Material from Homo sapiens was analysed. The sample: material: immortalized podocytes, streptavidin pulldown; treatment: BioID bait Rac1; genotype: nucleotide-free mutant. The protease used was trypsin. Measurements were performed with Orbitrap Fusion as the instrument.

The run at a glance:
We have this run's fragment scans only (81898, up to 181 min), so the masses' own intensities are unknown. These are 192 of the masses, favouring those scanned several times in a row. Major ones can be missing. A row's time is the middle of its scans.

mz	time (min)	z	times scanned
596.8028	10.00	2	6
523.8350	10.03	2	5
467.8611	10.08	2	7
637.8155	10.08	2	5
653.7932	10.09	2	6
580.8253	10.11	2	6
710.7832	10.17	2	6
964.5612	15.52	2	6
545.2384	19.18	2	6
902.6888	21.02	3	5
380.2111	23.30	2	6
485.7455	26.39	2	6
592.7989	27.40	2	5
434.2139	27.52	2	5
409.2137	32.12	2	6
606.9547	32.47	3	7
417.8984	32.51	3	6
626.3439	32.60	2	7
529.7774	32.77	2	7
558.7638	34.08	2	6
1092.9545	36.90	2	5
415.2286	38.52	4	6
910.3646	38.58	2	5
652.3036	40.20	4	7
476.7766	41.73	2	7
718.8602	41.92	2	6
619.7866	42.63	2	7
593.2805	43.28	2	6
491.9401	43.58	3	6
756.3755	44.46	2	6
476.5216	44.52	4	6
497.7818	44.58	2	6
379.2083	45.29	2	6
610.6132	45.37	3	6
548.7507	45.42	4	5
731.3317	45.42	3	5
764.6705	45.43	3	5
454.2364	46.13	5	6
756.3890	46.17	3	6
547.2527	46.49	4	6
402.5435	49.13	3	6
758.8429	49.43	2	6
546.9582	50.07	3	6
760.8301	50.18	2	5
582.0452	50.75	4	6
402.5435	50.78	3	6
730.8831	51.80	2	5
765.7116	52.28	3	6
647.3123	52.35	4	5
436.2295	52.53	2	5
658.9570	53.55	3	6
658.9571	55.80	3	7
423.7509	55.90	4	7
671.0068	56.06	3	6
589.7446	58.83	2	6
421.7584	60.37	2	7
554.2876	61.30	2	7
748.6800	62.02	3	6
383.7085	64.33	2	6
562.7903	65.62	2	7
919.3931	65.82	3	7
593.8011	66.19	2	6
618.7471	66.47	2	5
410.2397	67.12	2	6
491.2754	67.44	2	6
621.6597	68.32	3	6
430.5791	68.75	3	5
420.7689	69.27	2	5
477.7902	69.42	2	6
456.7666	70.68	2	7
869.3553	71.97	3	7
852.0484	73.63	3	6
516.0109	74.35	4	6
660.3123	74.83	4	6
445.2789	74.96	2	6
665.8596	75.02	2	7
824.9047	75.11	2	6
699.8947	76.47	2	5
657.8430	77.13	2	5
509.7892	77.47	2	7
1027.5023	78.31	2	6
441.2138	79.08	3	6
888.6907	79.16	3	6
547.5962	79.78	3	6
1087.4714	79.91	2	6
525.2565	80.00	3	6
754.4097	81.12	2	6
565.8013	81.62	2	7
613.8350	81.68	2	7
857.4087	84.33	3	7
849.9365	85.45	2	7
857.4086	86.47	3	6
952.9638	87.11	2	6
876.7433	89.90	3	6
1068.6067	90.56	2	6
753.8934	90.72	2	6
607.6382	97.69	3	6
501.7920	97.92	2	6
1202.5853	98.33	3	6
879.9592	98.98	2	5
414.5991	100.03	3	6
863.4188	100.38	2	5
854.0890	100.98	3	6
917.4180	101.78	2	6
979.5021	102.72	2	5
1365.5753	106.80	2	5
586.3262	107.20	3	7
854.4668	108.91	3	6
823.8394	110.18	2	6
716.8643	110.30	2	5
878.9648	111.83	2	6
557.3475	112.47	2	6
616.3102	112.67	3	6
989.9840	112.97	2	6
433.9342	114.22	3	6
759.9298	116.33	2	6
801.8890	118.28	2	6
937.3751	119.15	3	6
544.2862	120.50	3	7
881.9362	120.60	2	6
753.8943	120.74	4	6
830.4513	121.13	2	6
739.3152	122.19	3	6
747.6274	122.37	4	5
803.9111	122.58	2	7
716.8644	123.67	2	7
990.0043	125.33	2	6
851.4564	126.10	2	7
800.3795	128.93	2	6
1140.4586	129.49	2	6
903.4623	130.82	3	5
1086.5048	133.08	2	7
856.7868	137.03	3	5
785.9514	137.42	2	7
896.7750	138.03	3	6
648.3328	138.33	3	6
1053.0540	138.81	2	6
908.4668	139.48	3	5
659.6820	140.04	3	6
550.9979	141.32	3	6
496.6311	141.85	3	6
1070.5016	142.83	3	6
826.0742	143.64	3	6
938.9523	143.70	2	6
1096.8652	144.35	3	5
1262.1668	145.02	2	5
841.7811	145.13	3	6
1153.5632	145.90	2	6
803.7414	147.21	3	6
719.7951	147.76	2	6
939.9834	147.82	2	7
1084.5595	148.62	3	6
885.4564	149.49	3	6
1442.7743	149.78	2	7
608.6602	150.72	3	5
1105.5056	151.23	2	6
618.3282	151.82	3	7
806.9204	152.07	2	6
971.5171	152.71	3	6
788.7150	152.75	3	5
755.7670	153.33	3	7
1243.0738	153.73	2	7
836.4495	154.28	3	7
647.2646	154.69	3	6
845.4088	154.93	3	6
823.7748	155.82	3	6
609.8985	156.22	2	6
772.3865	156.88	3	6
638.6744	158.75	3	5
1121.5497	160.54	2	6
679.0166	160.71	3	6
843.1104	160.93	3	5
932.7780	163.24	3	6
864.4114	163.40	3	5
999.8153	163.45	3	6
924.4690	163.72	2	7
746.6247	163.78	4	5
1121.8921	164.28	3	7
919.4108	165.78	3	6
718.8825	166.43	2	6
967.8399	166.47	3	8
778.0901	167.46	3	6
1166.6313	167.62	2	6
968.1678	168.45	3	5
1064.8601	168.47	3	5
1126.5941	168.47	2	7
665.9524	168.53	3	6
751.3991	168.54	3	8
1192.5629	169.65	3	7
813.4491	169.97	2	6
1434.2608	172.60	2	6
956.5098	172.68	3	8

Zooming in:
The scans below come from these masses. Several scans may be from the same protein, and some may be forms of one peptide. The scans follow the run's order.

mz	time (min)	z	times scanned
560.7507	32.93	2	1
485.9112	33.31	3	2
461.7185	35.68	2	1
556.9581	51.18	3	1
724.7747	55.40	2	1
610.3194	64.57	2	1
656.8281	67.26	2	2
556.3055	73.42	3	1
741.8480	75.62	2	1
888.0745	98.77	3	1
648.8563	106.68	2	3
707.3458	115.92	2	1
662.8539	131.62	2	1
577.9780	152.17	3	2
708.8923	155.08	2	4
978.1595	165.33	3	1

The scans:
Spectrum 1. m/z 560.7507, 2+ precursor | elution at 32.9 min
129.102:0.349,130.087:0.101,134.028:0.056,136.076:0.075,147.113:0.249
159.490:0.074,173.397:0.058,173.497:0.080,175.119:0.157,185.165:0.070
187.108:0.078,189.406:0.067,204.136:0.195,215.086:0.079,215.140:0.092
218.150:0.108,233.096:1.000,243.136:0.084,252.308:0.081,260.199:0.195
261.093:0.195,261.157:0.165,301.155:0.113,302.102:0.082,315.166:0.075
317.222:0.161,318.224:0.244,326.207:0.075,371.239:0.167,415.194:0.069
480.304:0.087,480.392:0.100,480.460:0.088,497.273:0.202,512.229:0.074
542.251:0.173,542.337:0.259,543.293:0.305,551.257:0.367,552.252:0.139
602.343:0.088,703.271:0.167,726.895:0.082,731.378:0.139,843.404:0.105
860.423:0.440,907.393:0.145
Annotation: 147.11 -> y1, 218.15 -> y2, 317.22 -> y3, 731.38 -> y7, 860.42 -> y8, 261.09 -> b2, 129.10 -> y1-H2O, 130.09 -> y1-NH3, 843.40 -> y8-NH3, 134.03 -> a1, 233.10 -> a2, 552.25 -> precursor-NH3^2+
Peptide: C(+58.01)VEENNGVAK
Reliability: near certain, 99%
Runners-up: -
Source protein: Neutral amino acid transporter B(0) (SLC1A5, Q15758)

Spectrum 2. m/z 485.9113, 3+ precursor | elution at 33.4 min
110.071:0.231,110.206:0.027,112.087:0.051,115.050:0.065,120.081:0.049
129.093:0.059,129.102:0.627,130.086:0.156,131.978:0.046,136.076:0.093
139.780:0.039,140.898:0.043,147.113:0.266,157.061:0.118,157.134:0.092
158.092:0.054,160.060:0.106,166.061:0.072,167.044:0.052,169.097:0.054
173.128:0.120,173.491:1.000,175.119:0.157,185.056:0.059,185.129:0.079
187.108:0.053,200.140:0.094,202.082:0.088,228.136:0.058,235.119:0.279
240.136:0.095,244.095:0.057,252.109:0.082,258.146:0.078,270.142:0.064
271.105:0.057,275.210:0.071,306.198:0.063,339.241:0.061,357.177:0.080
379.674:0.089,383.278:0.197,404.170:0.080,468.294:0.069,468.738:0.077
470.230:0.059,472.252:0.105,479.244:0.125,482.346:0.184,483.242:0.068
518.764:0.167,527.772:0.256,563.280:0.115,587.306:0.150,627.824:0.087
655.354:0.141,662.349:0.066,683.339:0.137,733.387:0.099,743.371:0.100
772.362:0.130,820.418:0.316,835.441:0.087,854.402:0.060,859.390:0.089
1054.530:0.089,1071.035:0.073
Annotation: 147.11 -> y1, 563.28 -> y6, 662.35 -> y7, 733.39 -> y8, 820.42 -> y9, 479.24 -> y10^2+, 1054.53 -> y11, 527.77 -> y11^2+, 627.82 -> y13^2+, 202.08 -> b2, 129.10 -> y1-H2O, 130.09 -> y1-NH3, 518.76 -> y11-H2O^2+, 185.06 -> b2-NH3, 271.11 -> b3-H2O, 240.14 -> int. SAV-H2O, 258.15 -> int. SAV, 110.07 -> imm(H)
Peptide: SNSLPHSAVSNAGSK
Reliability: near certain, 99%
Runners-up: -
Source protein: WD repeat-containing protein 20 (WDR20, Q8TBZ3)

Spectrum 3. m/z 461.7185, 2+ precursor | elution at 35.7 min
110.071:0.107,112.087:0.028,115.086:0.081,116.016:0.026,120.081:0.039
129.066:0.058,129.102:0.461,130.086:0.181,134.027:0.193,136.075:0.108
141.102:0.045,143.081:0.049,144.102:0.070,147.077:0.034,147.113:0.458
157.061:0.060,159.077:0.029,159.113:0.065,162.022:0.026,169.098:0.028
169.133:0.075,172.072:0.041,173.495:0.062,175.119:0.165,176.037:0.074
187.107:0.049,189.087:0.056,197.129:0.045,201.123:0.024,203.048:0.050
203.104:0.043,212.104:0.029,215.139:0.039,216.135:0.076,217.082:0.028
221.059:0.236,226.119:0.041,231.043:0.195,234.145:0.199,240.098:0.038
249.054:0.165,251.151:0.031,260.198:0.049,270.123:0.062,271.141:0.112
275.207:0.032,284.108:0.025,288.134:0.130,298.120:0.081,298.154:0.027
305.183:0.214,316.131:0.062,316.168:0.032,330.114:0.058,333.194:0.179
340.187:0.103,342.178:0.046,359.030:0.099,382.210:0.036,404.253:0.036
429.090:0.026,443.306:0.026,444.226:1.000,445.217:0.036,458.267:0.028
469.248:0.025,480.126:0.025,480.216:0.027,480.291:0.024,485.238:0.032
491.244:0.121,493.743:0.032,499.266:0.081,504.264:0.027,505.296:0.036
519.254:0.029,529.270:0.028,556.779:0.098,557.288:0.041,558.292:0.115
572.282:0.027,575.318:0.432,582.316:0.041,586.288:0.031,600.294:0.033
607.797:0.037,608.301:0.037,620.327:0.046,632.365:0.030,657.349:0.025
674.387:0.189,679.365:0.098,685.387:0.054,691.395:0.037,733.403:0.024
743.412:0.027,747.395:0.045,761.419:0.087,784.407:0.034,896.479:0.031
Annotation: 147.11 -> y1, 234.15 -> y2, 305.18 -> y3, 404.25 -> y4, 575.32 -> y6, 674.39 -> y7, 761.42 -> y8, 249.05 -> b2, 129.10 -> y1-H2O, 130.09 -> y1-NH3, 216.14 -> y2-H2O, 558.29 -> y6-NH3, 657.35 -> y7-NH3, 743.41 -> y8-H2O, 231.04 -> b2-H2O, 330.11 -> b3-H2O, 134.03 -> a1, 221.06 -> a2, 271.14 -> int. VNG, 342.18 -> int. NGVA
Peptide: C(+58.01)SVNGVASK
Reliability: near certain, 99%
Runners-up: -
Source protein: Methylcrotonoyl-CoA carboxylase subunit alpha, mitochondrial (MCCC1, Q96RQ3)

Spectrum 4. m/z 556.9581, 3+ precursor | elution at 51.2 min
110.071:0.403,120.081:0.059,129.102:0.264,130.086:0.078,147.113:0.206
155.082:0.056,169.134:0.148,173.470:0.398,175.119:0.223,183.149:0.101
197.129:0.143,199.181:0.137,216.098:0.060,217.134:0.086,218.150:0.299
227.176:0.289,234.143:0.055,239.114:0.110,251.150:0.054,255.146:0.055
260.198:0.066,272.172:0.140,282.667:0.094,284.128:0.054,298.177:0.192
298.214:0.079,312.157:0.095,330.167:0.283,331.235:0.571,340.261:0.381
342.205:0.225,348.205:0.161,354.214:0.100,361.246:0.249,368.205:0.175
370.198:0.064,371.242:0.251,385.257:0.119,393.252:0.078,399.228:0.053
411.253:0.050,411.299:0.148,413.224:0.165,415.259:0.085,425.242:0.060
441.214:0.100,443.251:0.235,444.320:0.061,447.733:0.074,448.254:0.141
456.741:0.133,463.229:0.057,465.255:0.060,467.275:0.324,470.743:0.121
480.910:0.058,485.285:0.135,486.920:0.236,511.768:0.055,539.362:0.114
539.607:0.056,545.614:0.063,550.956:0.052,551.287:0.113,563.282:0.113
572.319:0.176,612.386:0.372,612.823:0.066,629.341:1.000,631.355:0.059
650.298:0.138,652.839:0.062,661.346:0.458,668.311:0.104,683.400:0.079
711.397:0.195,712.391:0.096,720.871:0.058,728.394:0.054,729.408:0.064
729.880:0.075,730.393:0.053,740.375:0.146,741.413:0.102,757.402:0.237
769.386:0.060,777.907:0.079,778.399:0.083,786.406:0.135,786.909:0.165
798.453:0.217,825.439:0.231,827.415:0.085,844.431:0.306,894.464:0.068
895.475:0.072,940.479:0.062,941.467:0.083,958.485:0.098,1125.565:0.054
Annotation: 175.12 -> y1, 371.24 -> y3, 485.29 -> y4, 572.32 -> y5, 629.34 -> y6, 757.40 -> y7, 844.43 -> y8, 958.49 -> y9, 786.41 -> y14^2+, 368.21 -> b3, 467.28 -> b4, 234.14 -> b4^2+, 282.67 -> b5^2+, 711.40 -> b6, 825.44 -> b7, 413.22 -> b7^2+, 456.74 -> b8^2+, 354.21 -> y3-NH3, 740.38 -> y7-NH3, 370.20 -> y7-H2O^2+, 827.42 -> y8-NH3, 720.87 -> y13-NH3^2+, 894.46 -> b8-H2O, 447.73 -> b8-H2O^2+, 511.77 -> b9-H2O^2+, 683.40 -> a6, 550.96 -> precursor-H2O^3+, 551.29 -> precursor-NH3^3+, 120.08 -> imm(F), 786.91 -> y14^2+ M+1, 895.48 -> b8-H2O M+1
Peptide: PNRVPFNSQGSNPVR
Reliability: near certain, 98%
Runners-up: -
Source protein: WD repeat-containing protein 20 (WDR20, Q8TBZ3)

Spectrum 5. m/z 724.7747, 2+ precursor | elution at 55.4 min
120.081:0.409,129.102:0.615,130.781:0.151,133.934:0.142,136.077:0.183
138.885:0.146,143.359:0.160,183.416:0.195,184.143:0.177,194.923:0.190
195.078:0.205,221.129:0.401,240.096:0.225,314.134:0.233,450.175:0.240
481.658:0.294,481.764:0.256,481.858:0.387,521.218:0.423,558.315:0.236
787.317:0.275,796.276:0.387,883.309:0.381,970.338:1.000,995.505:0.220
Annotation: 450.18 -> y4, 521.22 -> y5, 796.28 -> y7, 883.31 -> y8, 970.34 -> y9, 314.13 -> b3-H2O, 120.08 -> imm(F)
Peptide: ETTFSSNC(+58.01)AGC(+58.01)GR
Reliability: very likely, 90%
Runners-up: -
Source protein: Actin-binding LIM protein 1 (ABLIM1, O14639)

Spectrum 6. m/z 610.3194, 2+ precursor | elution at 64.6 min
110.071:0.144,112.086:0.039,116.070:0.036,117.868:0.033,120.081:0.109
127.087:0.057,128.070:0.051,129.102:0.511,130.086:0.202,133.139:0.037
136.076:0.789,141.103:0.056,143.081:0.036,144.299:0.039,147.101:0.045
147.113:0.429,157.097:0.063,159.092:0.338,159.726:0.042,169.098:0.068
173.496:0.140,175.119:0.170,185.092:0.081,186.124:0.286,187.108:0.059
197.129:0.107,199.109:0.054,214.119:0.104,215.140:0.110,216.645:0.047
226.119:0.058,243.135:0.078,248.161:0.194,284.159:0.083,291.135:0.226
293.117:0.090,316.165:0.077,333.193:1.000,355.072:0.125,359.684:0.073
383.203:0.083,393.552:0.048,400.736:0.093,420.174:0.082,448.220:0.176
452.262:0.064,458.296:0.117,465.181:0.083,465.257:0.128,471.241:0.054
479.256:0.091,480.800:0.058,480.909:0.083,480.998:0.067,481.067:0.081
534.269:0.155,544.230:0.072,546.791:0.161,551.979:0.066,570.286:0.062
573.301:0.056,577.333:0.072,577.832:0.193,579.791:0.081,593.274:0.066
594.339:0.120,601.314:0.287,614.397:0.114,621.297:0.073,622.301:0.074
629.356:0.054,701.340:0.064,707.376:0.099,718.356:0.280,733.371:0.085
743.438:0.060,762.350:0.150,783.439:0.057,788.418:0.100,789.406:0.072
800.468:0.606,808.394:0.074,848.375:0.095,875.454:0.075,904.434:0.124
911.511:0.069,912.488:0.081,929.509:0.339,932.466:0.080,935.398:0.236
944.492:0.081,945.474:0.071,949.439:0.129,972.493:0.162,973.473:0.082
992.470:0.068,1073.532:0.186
Annotation: 147.11 -> y1, 248.16 -> y2, 458.30 -> y4, 614.40 -> y5, 743.44 -> y6, 800.47 -> y7, 400.74 -> y7^2+, 929.51 -> y8, 465.26 -> y8^2+, 546.79 -> y9^2+, 128.07 -> b1, 291.14 -> b2, 420.17 -> b3, 762.35 -> b6, 972.49 -> b8, 1073.53 -> b9, 129.10 -> y1-H2O, 130.09 -> y1-NH3, 783.44 -> y7-NH3, 911.51 -> y8-H2O, 912.49 -> y8-NH3, 944.49 -> a8, 601.31 -> precursor-H2O^2+, 383.20 -> int. ERP, 112.09 -> imm(R-NH3), 136.08 -> imm(Y)
Peptide: (+27.99)-VYEGERPLTK
Reliability: very likely, 85%
Runners-up: -
Source protein: Endoplasmic reticulum chaperone BiP (HSPA5, P11021)

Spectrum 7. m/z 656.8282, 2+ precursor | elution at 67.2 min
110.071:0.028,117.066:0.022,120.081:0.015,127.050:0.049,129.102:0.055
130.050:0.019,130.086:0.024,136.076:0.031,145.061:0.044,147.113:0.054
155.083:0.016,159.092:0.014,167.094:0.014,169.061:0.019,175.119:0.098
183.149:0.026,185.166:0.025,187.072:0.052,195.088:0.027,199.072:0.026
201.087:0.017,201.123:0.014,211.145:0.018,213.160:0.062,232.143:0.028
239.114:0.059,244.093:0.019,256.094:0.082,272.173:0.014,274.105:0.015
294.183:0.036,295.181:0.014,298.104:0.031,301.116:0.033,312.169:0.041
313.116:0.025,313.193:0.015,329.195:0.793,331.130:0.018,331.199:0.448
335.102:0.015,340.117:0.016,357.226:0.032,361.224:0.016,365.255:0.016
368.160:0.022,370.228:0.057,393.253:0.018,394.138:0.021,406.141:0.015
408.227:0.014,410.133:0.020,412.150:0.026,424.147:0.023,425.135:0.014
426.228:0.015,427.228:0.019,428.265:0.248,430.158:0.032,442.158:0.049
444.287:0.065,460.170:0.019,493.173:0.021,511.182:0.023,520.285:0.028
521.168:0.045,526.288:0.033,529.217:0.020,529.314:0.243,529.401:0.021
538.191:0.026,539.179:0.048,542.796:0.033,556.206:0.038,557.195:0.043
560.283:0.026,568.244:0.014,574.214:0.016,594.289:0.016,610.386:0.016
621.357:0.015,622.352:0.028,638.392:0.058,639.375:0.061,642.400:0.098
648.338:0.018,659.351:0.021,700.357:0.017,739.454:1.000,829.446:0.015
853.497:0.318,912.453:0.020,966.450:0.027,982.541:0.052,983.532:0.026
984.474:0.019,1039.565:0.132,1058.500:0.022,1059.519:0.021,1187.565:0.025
Annotation: 175.12 -> y1, 232.14 -> y2, 329.20 -> y3, 428.27 -> y4, 529.31 -> y5, 642.40 -> y6, 739.45 -> y7, 370.23 -> y7^2+, 853.50 -> y8, 982.54 -> y9, 1039.57 -> y10, 520.29 -> y10^2+, 145.06 -> b2, 274.11 -> b3, 331.13 -> b4, 460.17 -> b5, 574.21 -> b6, 984.47 -> b10, 312.17 -> y3-NH3, 313.19 -> y6-NH3^2+, 361.22 -> y7-H2O^2+, 127.05 -> b2-H2O, 256.09 -> b3-H2O, 313.12 -> b4-H2O, 442.16 -> b5-H2O, 556.21 -> b6-H2O, 557.20 -> b6-NH3, 966.45 -> b10-H2O, 117.07 -> a2, 155.08 -> int. PG, 169.06 -> int. EG-H2O, 183.15 -> int. PL-CO, 187.07 -> int. EG, 201.12 -> int. TV, 211.15 -> int. PL, 244.09 -> int. EN, 301.12 -> int. GEN, 430.16 -> int. EGEN
Peptide: GSEGENPLTVPGR
Reliability: near certain, 99%
Runners-up: -
Source protein: Rab11 family-interacting protein 1 (RAB11FIP1, Q6WKZ4)

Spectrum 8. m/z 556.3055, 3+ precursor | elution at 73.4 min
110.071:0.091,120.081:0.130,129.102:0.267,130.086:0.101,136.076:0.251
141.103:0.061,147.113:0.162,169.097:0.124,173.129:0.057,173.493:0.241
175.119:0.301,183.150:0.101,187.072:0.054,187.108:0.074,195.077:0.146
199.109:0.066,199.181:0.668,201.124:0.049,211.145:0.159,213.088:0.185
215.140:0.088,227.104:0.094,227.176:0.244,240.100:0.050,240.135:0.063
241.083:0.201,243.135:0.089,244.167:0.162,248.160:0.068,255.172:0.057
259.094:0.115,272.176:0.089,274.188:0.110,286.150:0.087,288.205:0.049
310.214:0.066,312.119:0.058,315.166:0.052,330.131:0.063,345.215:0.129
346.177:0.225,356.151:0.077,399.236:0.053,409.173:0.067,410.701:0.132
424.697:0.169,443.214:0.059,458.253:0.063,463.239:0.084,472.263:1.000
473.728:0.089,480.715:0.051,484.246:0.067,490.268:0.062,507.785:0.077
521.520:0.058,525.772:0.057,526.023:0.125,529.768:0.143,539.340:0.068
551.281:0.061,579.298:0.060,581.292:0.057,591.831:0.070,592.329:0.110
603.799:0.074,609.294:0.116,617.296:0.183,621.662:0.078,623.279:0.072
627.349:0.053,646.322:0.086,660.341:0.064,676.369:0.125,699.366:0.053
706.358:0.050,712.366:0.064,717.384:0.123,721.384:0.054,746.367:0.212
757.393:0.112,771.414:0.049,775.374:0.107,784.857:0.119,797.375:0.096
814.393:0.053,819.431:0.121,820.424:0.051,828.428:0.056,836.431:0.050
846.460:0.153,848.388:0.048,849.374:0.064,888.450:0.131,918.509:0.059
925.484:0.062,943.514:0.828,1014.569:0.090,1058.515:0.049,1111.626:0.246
Annotation: 175.12 -> y1, 274.19 -> y2, 490.27 -> y4, 676.37 -> y5, 846.46 -> y7, 943.51 -> y8, 472.26 -> y8^2+, 1014.57 -> y9, 507.79 -> y9^2+, 1111.63 -> y10, 591.83 -> y11^2+, 227.18 -> b2, 712.37 -> y13-NH3^2+, 199.18 -> a2, 240.14 -> int. APA, 312.12 -> int. EEA-H2O, 330.13 -> int. EEA, 443.21 -> int. IEEA
Peptide: IIEEAPAPGIK(+58.01)SEVR
Reliability: likely, 75%
Runners-up: -
Source protein: Methylcrotonoyl-CoA carboxylase subunit alpha, mitochondrial (MCCC1, Q96RQ3), if the peptide is right

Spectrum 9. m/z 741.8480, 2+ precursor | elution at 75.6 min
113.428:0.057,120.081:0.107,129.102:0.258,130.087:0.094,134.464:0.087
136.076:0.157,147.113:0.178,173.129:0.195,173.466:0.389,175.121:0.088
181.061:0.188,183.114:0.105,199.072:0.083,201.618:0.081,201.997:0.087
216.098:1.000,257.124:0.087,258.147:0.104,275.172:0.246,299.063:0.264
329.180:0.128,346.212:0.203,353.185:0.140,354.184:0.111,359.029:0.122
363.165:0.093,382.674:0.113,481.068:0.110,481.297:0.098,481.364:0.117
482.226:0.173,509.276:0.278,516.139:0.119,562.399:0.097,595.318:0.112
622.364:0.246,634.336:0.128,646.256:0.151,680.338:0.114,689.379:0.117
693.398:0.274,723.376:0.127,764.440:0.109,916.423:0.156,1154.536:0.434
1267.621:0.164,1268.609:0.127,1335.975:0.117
Annotation: 147.11 -> y1, 275.17 -> y2, 346.21 -> y3, 509.28 -> y4, 622.36 -> y5, 693.40 -> y6, 764.44 -> y7, 1154.54 -> y10, 1267.62 -> y11, 216.10 -> b2, 329.18 -> b3, 129.10 -> y1-H2O, 130.09 -> y1-NH3, 258.15 -> y2-NH3, 199.07 -> b2-NH3, 136.08 -> imm(Y)
Peptide: SQIC(+58.01)DNAALYAQK
Reliability: near certain, 99%
Runners-up: -
Source protein: Exportin-2 (CSE1L, P55060)

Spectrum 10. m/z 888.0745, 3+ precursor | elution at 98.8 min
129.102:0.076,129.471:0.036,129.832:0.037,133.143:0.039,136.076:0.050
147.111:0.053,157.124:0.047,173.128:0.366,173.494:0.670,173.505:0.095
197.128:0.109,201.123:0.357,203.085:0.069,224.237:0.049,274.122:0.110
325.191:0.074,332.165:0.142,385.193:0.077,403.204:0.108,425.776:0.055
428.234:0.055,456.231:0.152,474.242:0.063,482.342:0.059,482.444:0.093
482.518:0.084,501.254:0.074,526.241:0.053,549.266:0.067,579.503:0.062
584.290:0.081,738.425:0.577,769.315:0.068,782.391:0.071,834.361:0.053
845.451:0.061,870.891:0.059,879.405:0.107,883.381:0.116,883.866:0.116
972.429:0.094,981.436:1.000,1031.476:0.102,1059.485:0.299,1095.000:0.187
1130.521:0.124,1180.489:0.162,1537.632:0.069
Annotation: 147.11 -> y1, 549.27 -> y4, 879.41 -> y7, 1180.49 -> y10, 1537.63 -> y13, 769.32 -> y13^2+, 883.38 -> y15^2+, 981.44 -> y17^2+, 1059.49 -> y19^2+, 1095.00 -> y20^2+, 1130.52 -> y21^2+, 201.12 -> b2, 332.17 -> b3, 403.20 -> b4, 474.24 -> b5, 129.10 -> y1-H2O, 972.43 -> y17-H2O^2+, 385.19 -> b4-H2O, 456.23 -> b5-H2O, 584.29 -> b7-H2O, 173.13 -> a2, 197.13 -> int. VP, 203.09 -> int. MA, 274.12 -> int. MAA, 325.19 -> int. AGVP, 136.08 -> imm(Y)
Peptide: SIMAAAGVPVVEGYHGEDQSDQC(+58.01)LK
Reliability: near certain, 99%
Runners-up: -
Source protein: Methylcrotonoyl-CoA carboxylase subunit alpha, mitochondrial (MCCC1, Q96RQ3)

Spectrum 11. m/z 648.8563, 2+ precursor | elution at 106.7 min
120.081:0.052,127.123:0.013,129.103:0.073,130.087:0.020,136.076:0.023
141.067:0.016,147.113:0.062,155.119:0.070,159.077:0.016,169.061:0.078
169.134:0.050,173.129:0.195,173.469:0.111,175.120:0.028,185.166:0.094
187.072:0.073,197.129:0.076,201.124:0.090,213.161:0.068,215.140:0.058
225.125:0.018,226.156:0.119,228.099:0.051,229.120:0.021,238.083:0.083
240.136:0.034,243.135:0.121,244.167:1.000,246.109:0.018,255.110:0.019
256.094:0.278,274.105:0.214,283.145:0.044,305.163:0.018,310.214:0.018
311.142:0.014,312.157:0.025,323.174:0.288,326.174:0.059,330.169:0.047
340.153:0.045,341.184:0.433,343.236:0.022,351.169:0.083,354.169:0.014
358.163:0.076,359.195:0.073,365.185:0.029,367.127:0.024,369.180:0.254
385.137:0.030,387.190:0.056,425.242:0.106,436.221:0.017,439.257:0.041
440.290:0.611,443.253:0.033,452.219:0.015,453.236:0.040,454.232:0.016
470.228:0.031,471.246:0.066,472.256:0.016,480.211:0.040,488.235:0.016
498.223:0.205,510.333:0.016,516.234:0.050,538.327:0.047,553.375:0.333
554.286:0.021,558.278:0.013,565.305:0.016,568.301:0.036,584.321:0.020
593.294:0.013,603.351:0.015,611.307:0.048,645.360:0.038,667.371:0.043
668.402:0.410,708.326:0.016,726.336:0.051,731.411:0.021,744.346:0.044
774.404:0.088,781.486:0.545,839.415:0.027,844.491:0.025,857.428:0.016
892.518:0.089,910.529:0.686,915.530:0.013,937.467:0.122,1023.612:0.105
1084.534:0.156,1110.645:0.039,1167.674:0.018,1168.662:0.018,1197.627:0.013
Annotation: 147.11 -> y1, 244.17 -> y2, 343.24 -> y3, 440.29 -> y4, 553.38 -> y5, 668.40 -> y6, 781.49 -> y7, 910.53 -> y8, 1023.61 -> y9, 1110.65 -> y10, 1167.67 -> y11, 187.07 -> b2, 274.11 -> b3, 387.19 -> b4, 516.23 -> b5, 744.35 -> b7, 857.43 -> b8, 129.10 -> y1-H2O, 130.09 -> y1-NH3, 226.16 -> y2-H2O, 892.52 -> y8-H2O, 169.06 -> b2-H2O, 256.09 -> b3-H2O, 369.18 -> b4-H2O, 498.22 -> b5-H2O, 611.31 -> b6-H2O, 726.34 -> b7-H2O, 839.42 -> b8-H2O, 159.08 -> a2, 246.11 -> a3, 359.20 -> a4, 488.24 -> a5, 169.13 -> int. PV-CO, 173.13 -> int. SI-CO, 197.13 -> int. PV, 201.12 -> int. SI, 215.14 -> int. IE-CO, 225.13 -> int. IE-H2O, 229.12 -> int. ID, 243.14 -> int. IE, 310.21 -> int. IPV, 312.16 -> int. SIE-H2O, 326.17 -> int. DIP, 330.17 -> int. SIE, 340.15 -> int. EID-H2O, 358.16 -> int. EID, 425.24 -> int. DIPV, 439.26 -> int. IDIP, 443.25 -> int. SIEI, 471.25 -> int. IEID
Peptide: EGSIEIDIPVPK
Reliability: near certain, 99%
Runners-up: -
Source protein: Methylcrotonoyl-CoA carboxylase subunit alpha, mitochondrial (MCCC1, Q96RQ3)

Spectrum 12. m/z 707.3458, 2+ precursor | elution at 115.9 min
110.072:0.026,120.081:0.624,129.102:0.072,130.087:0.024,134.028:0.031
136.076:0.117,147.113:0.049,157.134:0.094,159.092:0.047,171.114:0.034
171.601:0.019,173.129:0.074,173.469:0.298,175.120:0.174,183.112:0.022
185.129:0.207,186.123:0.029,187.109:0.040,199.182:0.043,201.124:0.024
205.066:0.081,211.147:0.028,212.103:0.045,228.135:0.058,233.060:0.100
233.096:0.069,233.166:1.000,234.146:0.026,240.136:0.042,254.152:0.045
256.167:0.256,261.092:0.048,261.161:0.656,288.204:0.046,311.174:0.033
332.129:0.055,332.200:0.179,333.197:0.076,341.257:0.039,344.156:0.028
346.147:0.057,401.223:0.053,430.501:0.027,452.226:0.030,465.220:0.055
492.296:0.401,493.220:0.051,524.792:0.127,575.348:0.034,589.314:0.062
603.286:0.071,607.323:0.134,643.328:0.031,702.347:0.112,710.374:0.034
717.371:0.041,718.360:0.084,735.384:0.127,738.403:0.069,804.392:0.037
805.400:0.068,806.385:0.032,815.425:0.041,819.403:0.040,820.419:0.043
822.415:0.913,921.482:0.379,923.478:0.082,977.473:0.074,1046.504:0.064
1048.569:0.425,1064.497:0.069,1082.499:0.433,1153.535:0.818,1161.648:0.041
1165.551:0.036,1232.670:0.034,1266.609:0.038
Annotation: 175.12 -> y1, 288.20 -> y2, 492.30 -> y4, 607.32 -> y5, 735.38 -> y6, 822.42 -> y7, 921.48 -> y8, 1082.50 -> y9, 1153.54 -> y10, 1266.61 -> y11, 261.16 -> b2, 332.20 -> b3, 493.22 -> b4, 589.31 -> y5-H2O, 717.37 -> y6-H2O, 718.36 -> y6-NH3, 1064.50 -> y9-H2O, 233.17 -> a2, 465.22 -> a4, 157.13 -> int. LA-CO, 185.13 -> int. LA, 187.11 -> int. VS, 205.07 -> int. AC(+58.01)-CO, 233.06 -> int. AC(+58.01), 233.10 -> int. C(+58.01)V-CO, 261.09 -> int. C(+58.01)V, 332.13 -> int. AC(+58.01)V, 346.15 -> int. LAC(+58.01), 120.08 -> imm(F)
Peptide: FLAC(+58.01)VSQDGFLR
Reliability: near certain, 99%
Runners-up: -
Source protein: WD repeat-containing protein 20 (WDR20, Q8TBZ3)

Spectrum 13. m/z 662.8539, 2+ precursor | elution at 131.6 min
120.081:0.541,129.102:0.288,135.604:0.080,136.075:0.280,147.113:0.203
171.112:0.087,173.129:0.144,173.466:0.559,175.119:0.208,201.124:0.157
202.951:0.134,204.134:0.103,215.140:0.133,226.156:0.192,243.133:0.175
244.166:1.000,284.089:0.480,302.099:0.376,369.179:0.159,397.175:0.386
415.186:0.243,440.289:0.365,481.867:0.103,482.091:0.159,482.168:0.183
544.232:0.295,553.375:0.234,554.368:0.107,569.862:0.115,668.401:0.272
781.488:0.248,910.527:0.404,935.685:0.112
Compared with scan 11, this peptide measures about 28.00 Da heavier. Shared peaks include that scan's y1, y2, y4, y5, y6, y7 and y8. Shifted by that mass: scan 11's b3 to 302.10, b4 to 415.19, b5 to 544.23.
Annotation: 147.11 -> y1, 244.17 -> y2, 440.29 -> y4, 553.38 -> y5, 668.40 -> y6, 781.49 -> y7, 910.53 -> y8, 302.10 -> b3, 415.19 -> b4, 544.23 -> b5, 129.10 -> y1-H2O, 226.16 -> y2-H2O, 284.09 -> b3-H2O, 397.18 -> b4-H2O, 173.13 -> int. SI-CO, 201.12 -> int. SI, 215.14 -> int. IE-CO, 243.13 -> int. IE
Peptide: (+27.99)-EGSIEIDIPVPK
Reliability: very likely, 85%
Runners-up: -
Source protein: Methylcrotonoyl-CoA carboxylase subunit alpha, mitochondrial (MCCC1, Q96RQ3)

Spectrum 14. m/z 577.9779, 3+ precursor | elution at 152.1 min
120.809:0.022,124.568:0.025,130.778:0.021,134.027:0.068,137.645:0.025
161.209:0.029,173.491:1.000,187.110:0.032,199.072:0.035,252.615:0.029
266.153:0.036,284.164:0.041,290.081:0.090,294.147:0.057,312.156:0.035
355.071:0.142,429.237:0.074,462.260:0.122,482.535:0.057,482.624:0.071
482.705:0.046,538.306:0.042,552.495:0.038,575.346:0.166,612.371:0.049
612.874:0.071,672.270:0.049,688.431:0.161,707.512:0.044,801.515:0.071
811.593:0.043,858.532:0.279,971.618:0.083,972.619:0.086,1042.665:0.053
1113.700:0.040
Annotation: 462.26 -> y3, 575.35 -> y4, 688.43 -> y5, 801.52 -> y6, 858.53 -> y7, 971.62 -> y8, 1042.67 -> y9, 1113.70 -> y10, 612.37 -> y11-H2O^2+, 612.87 -> y11-NH3^2+, 199.07 -> b2-H2O, 312.16 -> b3-H2O, 672.27 -> b6-H2O, 429.24 -> int. LK(+58.01)E, 972.62 -> y8 M+1
Peptide: ESLC(+58.01)QAALGLILK(+58.01)EK
Reliability: toss-up, 45%
Runners-up: ESLC(+58.01)QAALGLILKEK(+58.01) - long shot, 30%
Source protein: Methylcrotonoyl-CoA carboxylase subunit alpha, mitochondrial (MCCC1, Q96RQ3), if the peptide is right

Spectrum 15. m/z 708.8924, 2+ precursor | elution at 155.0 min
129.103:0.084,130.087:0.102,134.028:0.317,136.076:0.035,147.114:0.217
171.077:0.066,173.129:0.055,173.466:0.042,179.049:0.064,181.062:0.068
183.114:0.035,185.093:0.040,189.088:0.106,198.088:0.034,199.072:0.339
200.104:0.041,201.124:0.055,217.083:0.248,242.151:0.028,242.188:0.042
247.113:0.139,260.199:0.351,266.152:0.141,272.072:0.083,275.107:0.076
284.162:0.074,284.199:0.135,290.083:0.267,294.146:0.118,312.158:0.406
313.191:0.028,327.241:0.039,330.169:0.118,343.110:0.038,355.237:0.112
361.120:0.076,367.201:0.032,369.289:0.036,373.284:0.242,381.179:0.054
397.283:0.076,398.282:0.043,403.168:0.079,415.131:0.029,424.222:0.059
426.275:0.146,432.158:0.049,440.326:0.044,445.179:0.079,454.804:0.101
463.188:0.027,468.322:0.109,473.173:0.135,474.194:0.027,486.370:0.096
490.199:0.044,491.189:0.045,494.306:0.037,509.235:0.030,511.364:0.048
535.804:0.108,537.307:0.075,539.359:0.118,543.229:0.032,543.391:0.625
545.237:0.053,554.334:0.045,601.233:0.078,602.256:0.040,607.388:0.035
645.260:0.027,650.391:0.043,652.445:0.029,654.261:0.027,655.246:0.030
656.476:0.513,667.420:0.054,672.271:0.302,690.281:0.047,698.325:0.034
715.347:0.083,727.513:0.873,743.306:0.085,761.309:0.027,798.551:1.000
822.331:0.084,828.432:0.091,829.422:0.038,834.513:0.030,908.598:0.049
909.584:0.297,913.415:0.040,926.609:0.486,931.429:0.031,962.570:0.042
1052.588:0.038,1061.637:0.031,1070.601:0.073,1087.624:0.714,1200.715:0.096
Annotation: 147.11 -> y1, 260.20 -> y2, 373.28 -> y3, 486.37 -> y4, 543.39 -> y5, 656.48 -> y6, 727.51 -> y7, 798.55 -> y8, 926.61 -> y9, 1087.62 -> y10, 1200.72 -> y11, 217.08 -> b2, 330.17 -> b3, 491.19 -> b4, 690.28 -> b6, 931.43 -> b9, 129.10 -> y1-H2O, 130.09 -> y1-NH3, 242.19 -> y2-H2O, 909.58 -> y9-NH3, 1070.60 -> y10-NH3, 535.80 -> y10-NH3^2+, 199.07 -> b2-H2O, 312.16 -> b3-H2O, 473.17 -> b4-H2O, 601.23 -> b5-H2O, 672.27 -> b6-H2O, 743.31 -> b7-H2O, 913.42 -> b9-H2O, 189.09 -> a2, 463.19 -> a4, 173.13 -> int. SL-CO, 183.11 -> int. SL-H2O, 200.10 -> int. QA, 201.12 -> int. SL, 242.15 -> int. ALG, 247.11 -> int. LC(+58.01)-CO, 275.11 -> int. LC(+58.01), 284.20 -> int. LGL, 290.08 -> int. C(+58.01)Q, 313.19 -> int. AALG, 355.24 -> int. ALGL, 361.12 -> int. C(+58.01)QA, 397.28 -> int. LGLI, 403.17 -> int. LC(+58.01)Q, 432.16 -> int. C(+58.01)QAA, 490.20 -> int. SLC(+58.01)Q
Peptide: ESLC(+58.01)QAALGLILK
Reliability: near certain, 99%
Runners-up: -
Source protein: Methylcrotonoyl-CoA carboxylase subunit alpha, mitochondrial (MCCC1, Q96RQ3)

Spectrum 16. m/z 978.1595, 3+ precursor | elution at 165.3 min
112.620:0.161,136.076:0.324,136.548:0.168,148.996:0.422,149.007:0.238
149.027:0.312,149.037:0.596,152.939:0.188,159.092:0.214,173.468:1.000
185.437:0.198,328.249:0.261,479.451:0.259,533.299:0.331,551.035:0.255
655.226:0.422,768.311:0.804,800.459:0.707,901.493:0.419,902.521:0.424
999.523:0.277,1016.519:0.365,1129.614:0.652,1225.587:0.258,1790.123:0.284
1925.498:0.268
Annotation: 533.30 -> y5, 800.46 -> y8, 901.49 -> y9, 1016.52 -> y10, 1129.61 -> y11, 655.23 -> b5, 768.31 -> b6, 999.52 -> y10-NH3
Peptide: FM(+15.99)C(+58.01)AQLPNPVLDSISIIDTPGILSGEK
Reliability: very likely, 90%
Runners-up: -
Source protein: EH domain-containing protein 1 (EHD1, Q9H4M9)

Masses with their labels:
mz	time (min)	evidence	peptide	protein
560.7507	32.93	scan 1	C(+58.01)VEENNGVAK	SLC1A5
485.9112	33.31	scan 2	SNSLPHSAVSNAGSK	WDR20
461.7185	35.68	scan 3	C(+58.01)SVNGVASK	MCCC1
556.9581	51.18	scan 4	PNRVPFNSQGSNPVR	WDR20
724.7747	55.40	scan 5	ETTFSSNC(+58.01)AGC(+58.01)GR	ABLIM1
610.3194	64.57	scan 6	(+27.99)-VYEGERPLTK	HSPA5
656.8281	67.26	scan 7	GSEGENPLTVPGR	RAB11FIP1
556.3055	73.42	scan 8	IIEEAPAPGIK(+58.01)SEVR (uncertain)	MCCC1, if the peptide is right
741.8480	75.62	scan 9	SQIC(+58.01)DNAALYAQK	CSE1L
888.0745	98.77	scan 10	SIMAAAGVPVVEGYHGEDQSDQC(+58.01)LK	MCCC1
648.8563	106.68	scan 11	EGSIEIDIPVPK	MCCC1
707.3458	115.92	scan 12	FLAC(+58.01)VSQDGFLR	WDR20
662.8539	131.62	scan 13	(+27.99)-EGSIEIDIPVPK	MCCC1
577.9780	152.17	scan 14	ESLC(+58.01)QAALGLILK(+58.01)EK (only a guess)	MCCC1, if the peptide is right
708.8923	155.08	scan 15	ESLC(+58.01)QAALGLILK	MCCC1
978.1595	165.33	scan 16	FM(+15.99)C(+58.01)AQLPNPVLDSISIIDTPGILSGEK	EHD1

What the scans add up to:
- Scans 2, 4 and 12: 3 peptides of WD repeat-containing protein 20 (WDR20, Q8TBZ3). These scans cover residues 35-49, 234-245 and 432-446 of its 569 residues.
- Scans 3, 10, 11, 13 and 15: 4 peptides of Methylcrotonoyl-CoA carboxylase subunit alpha, mitochondrial (MCCC1, Q96RQ3). These scans cover residues 168-192, 506-518, 600-608 and 624-635 of its 725 residues. Scans 8 and 14 may belong here too.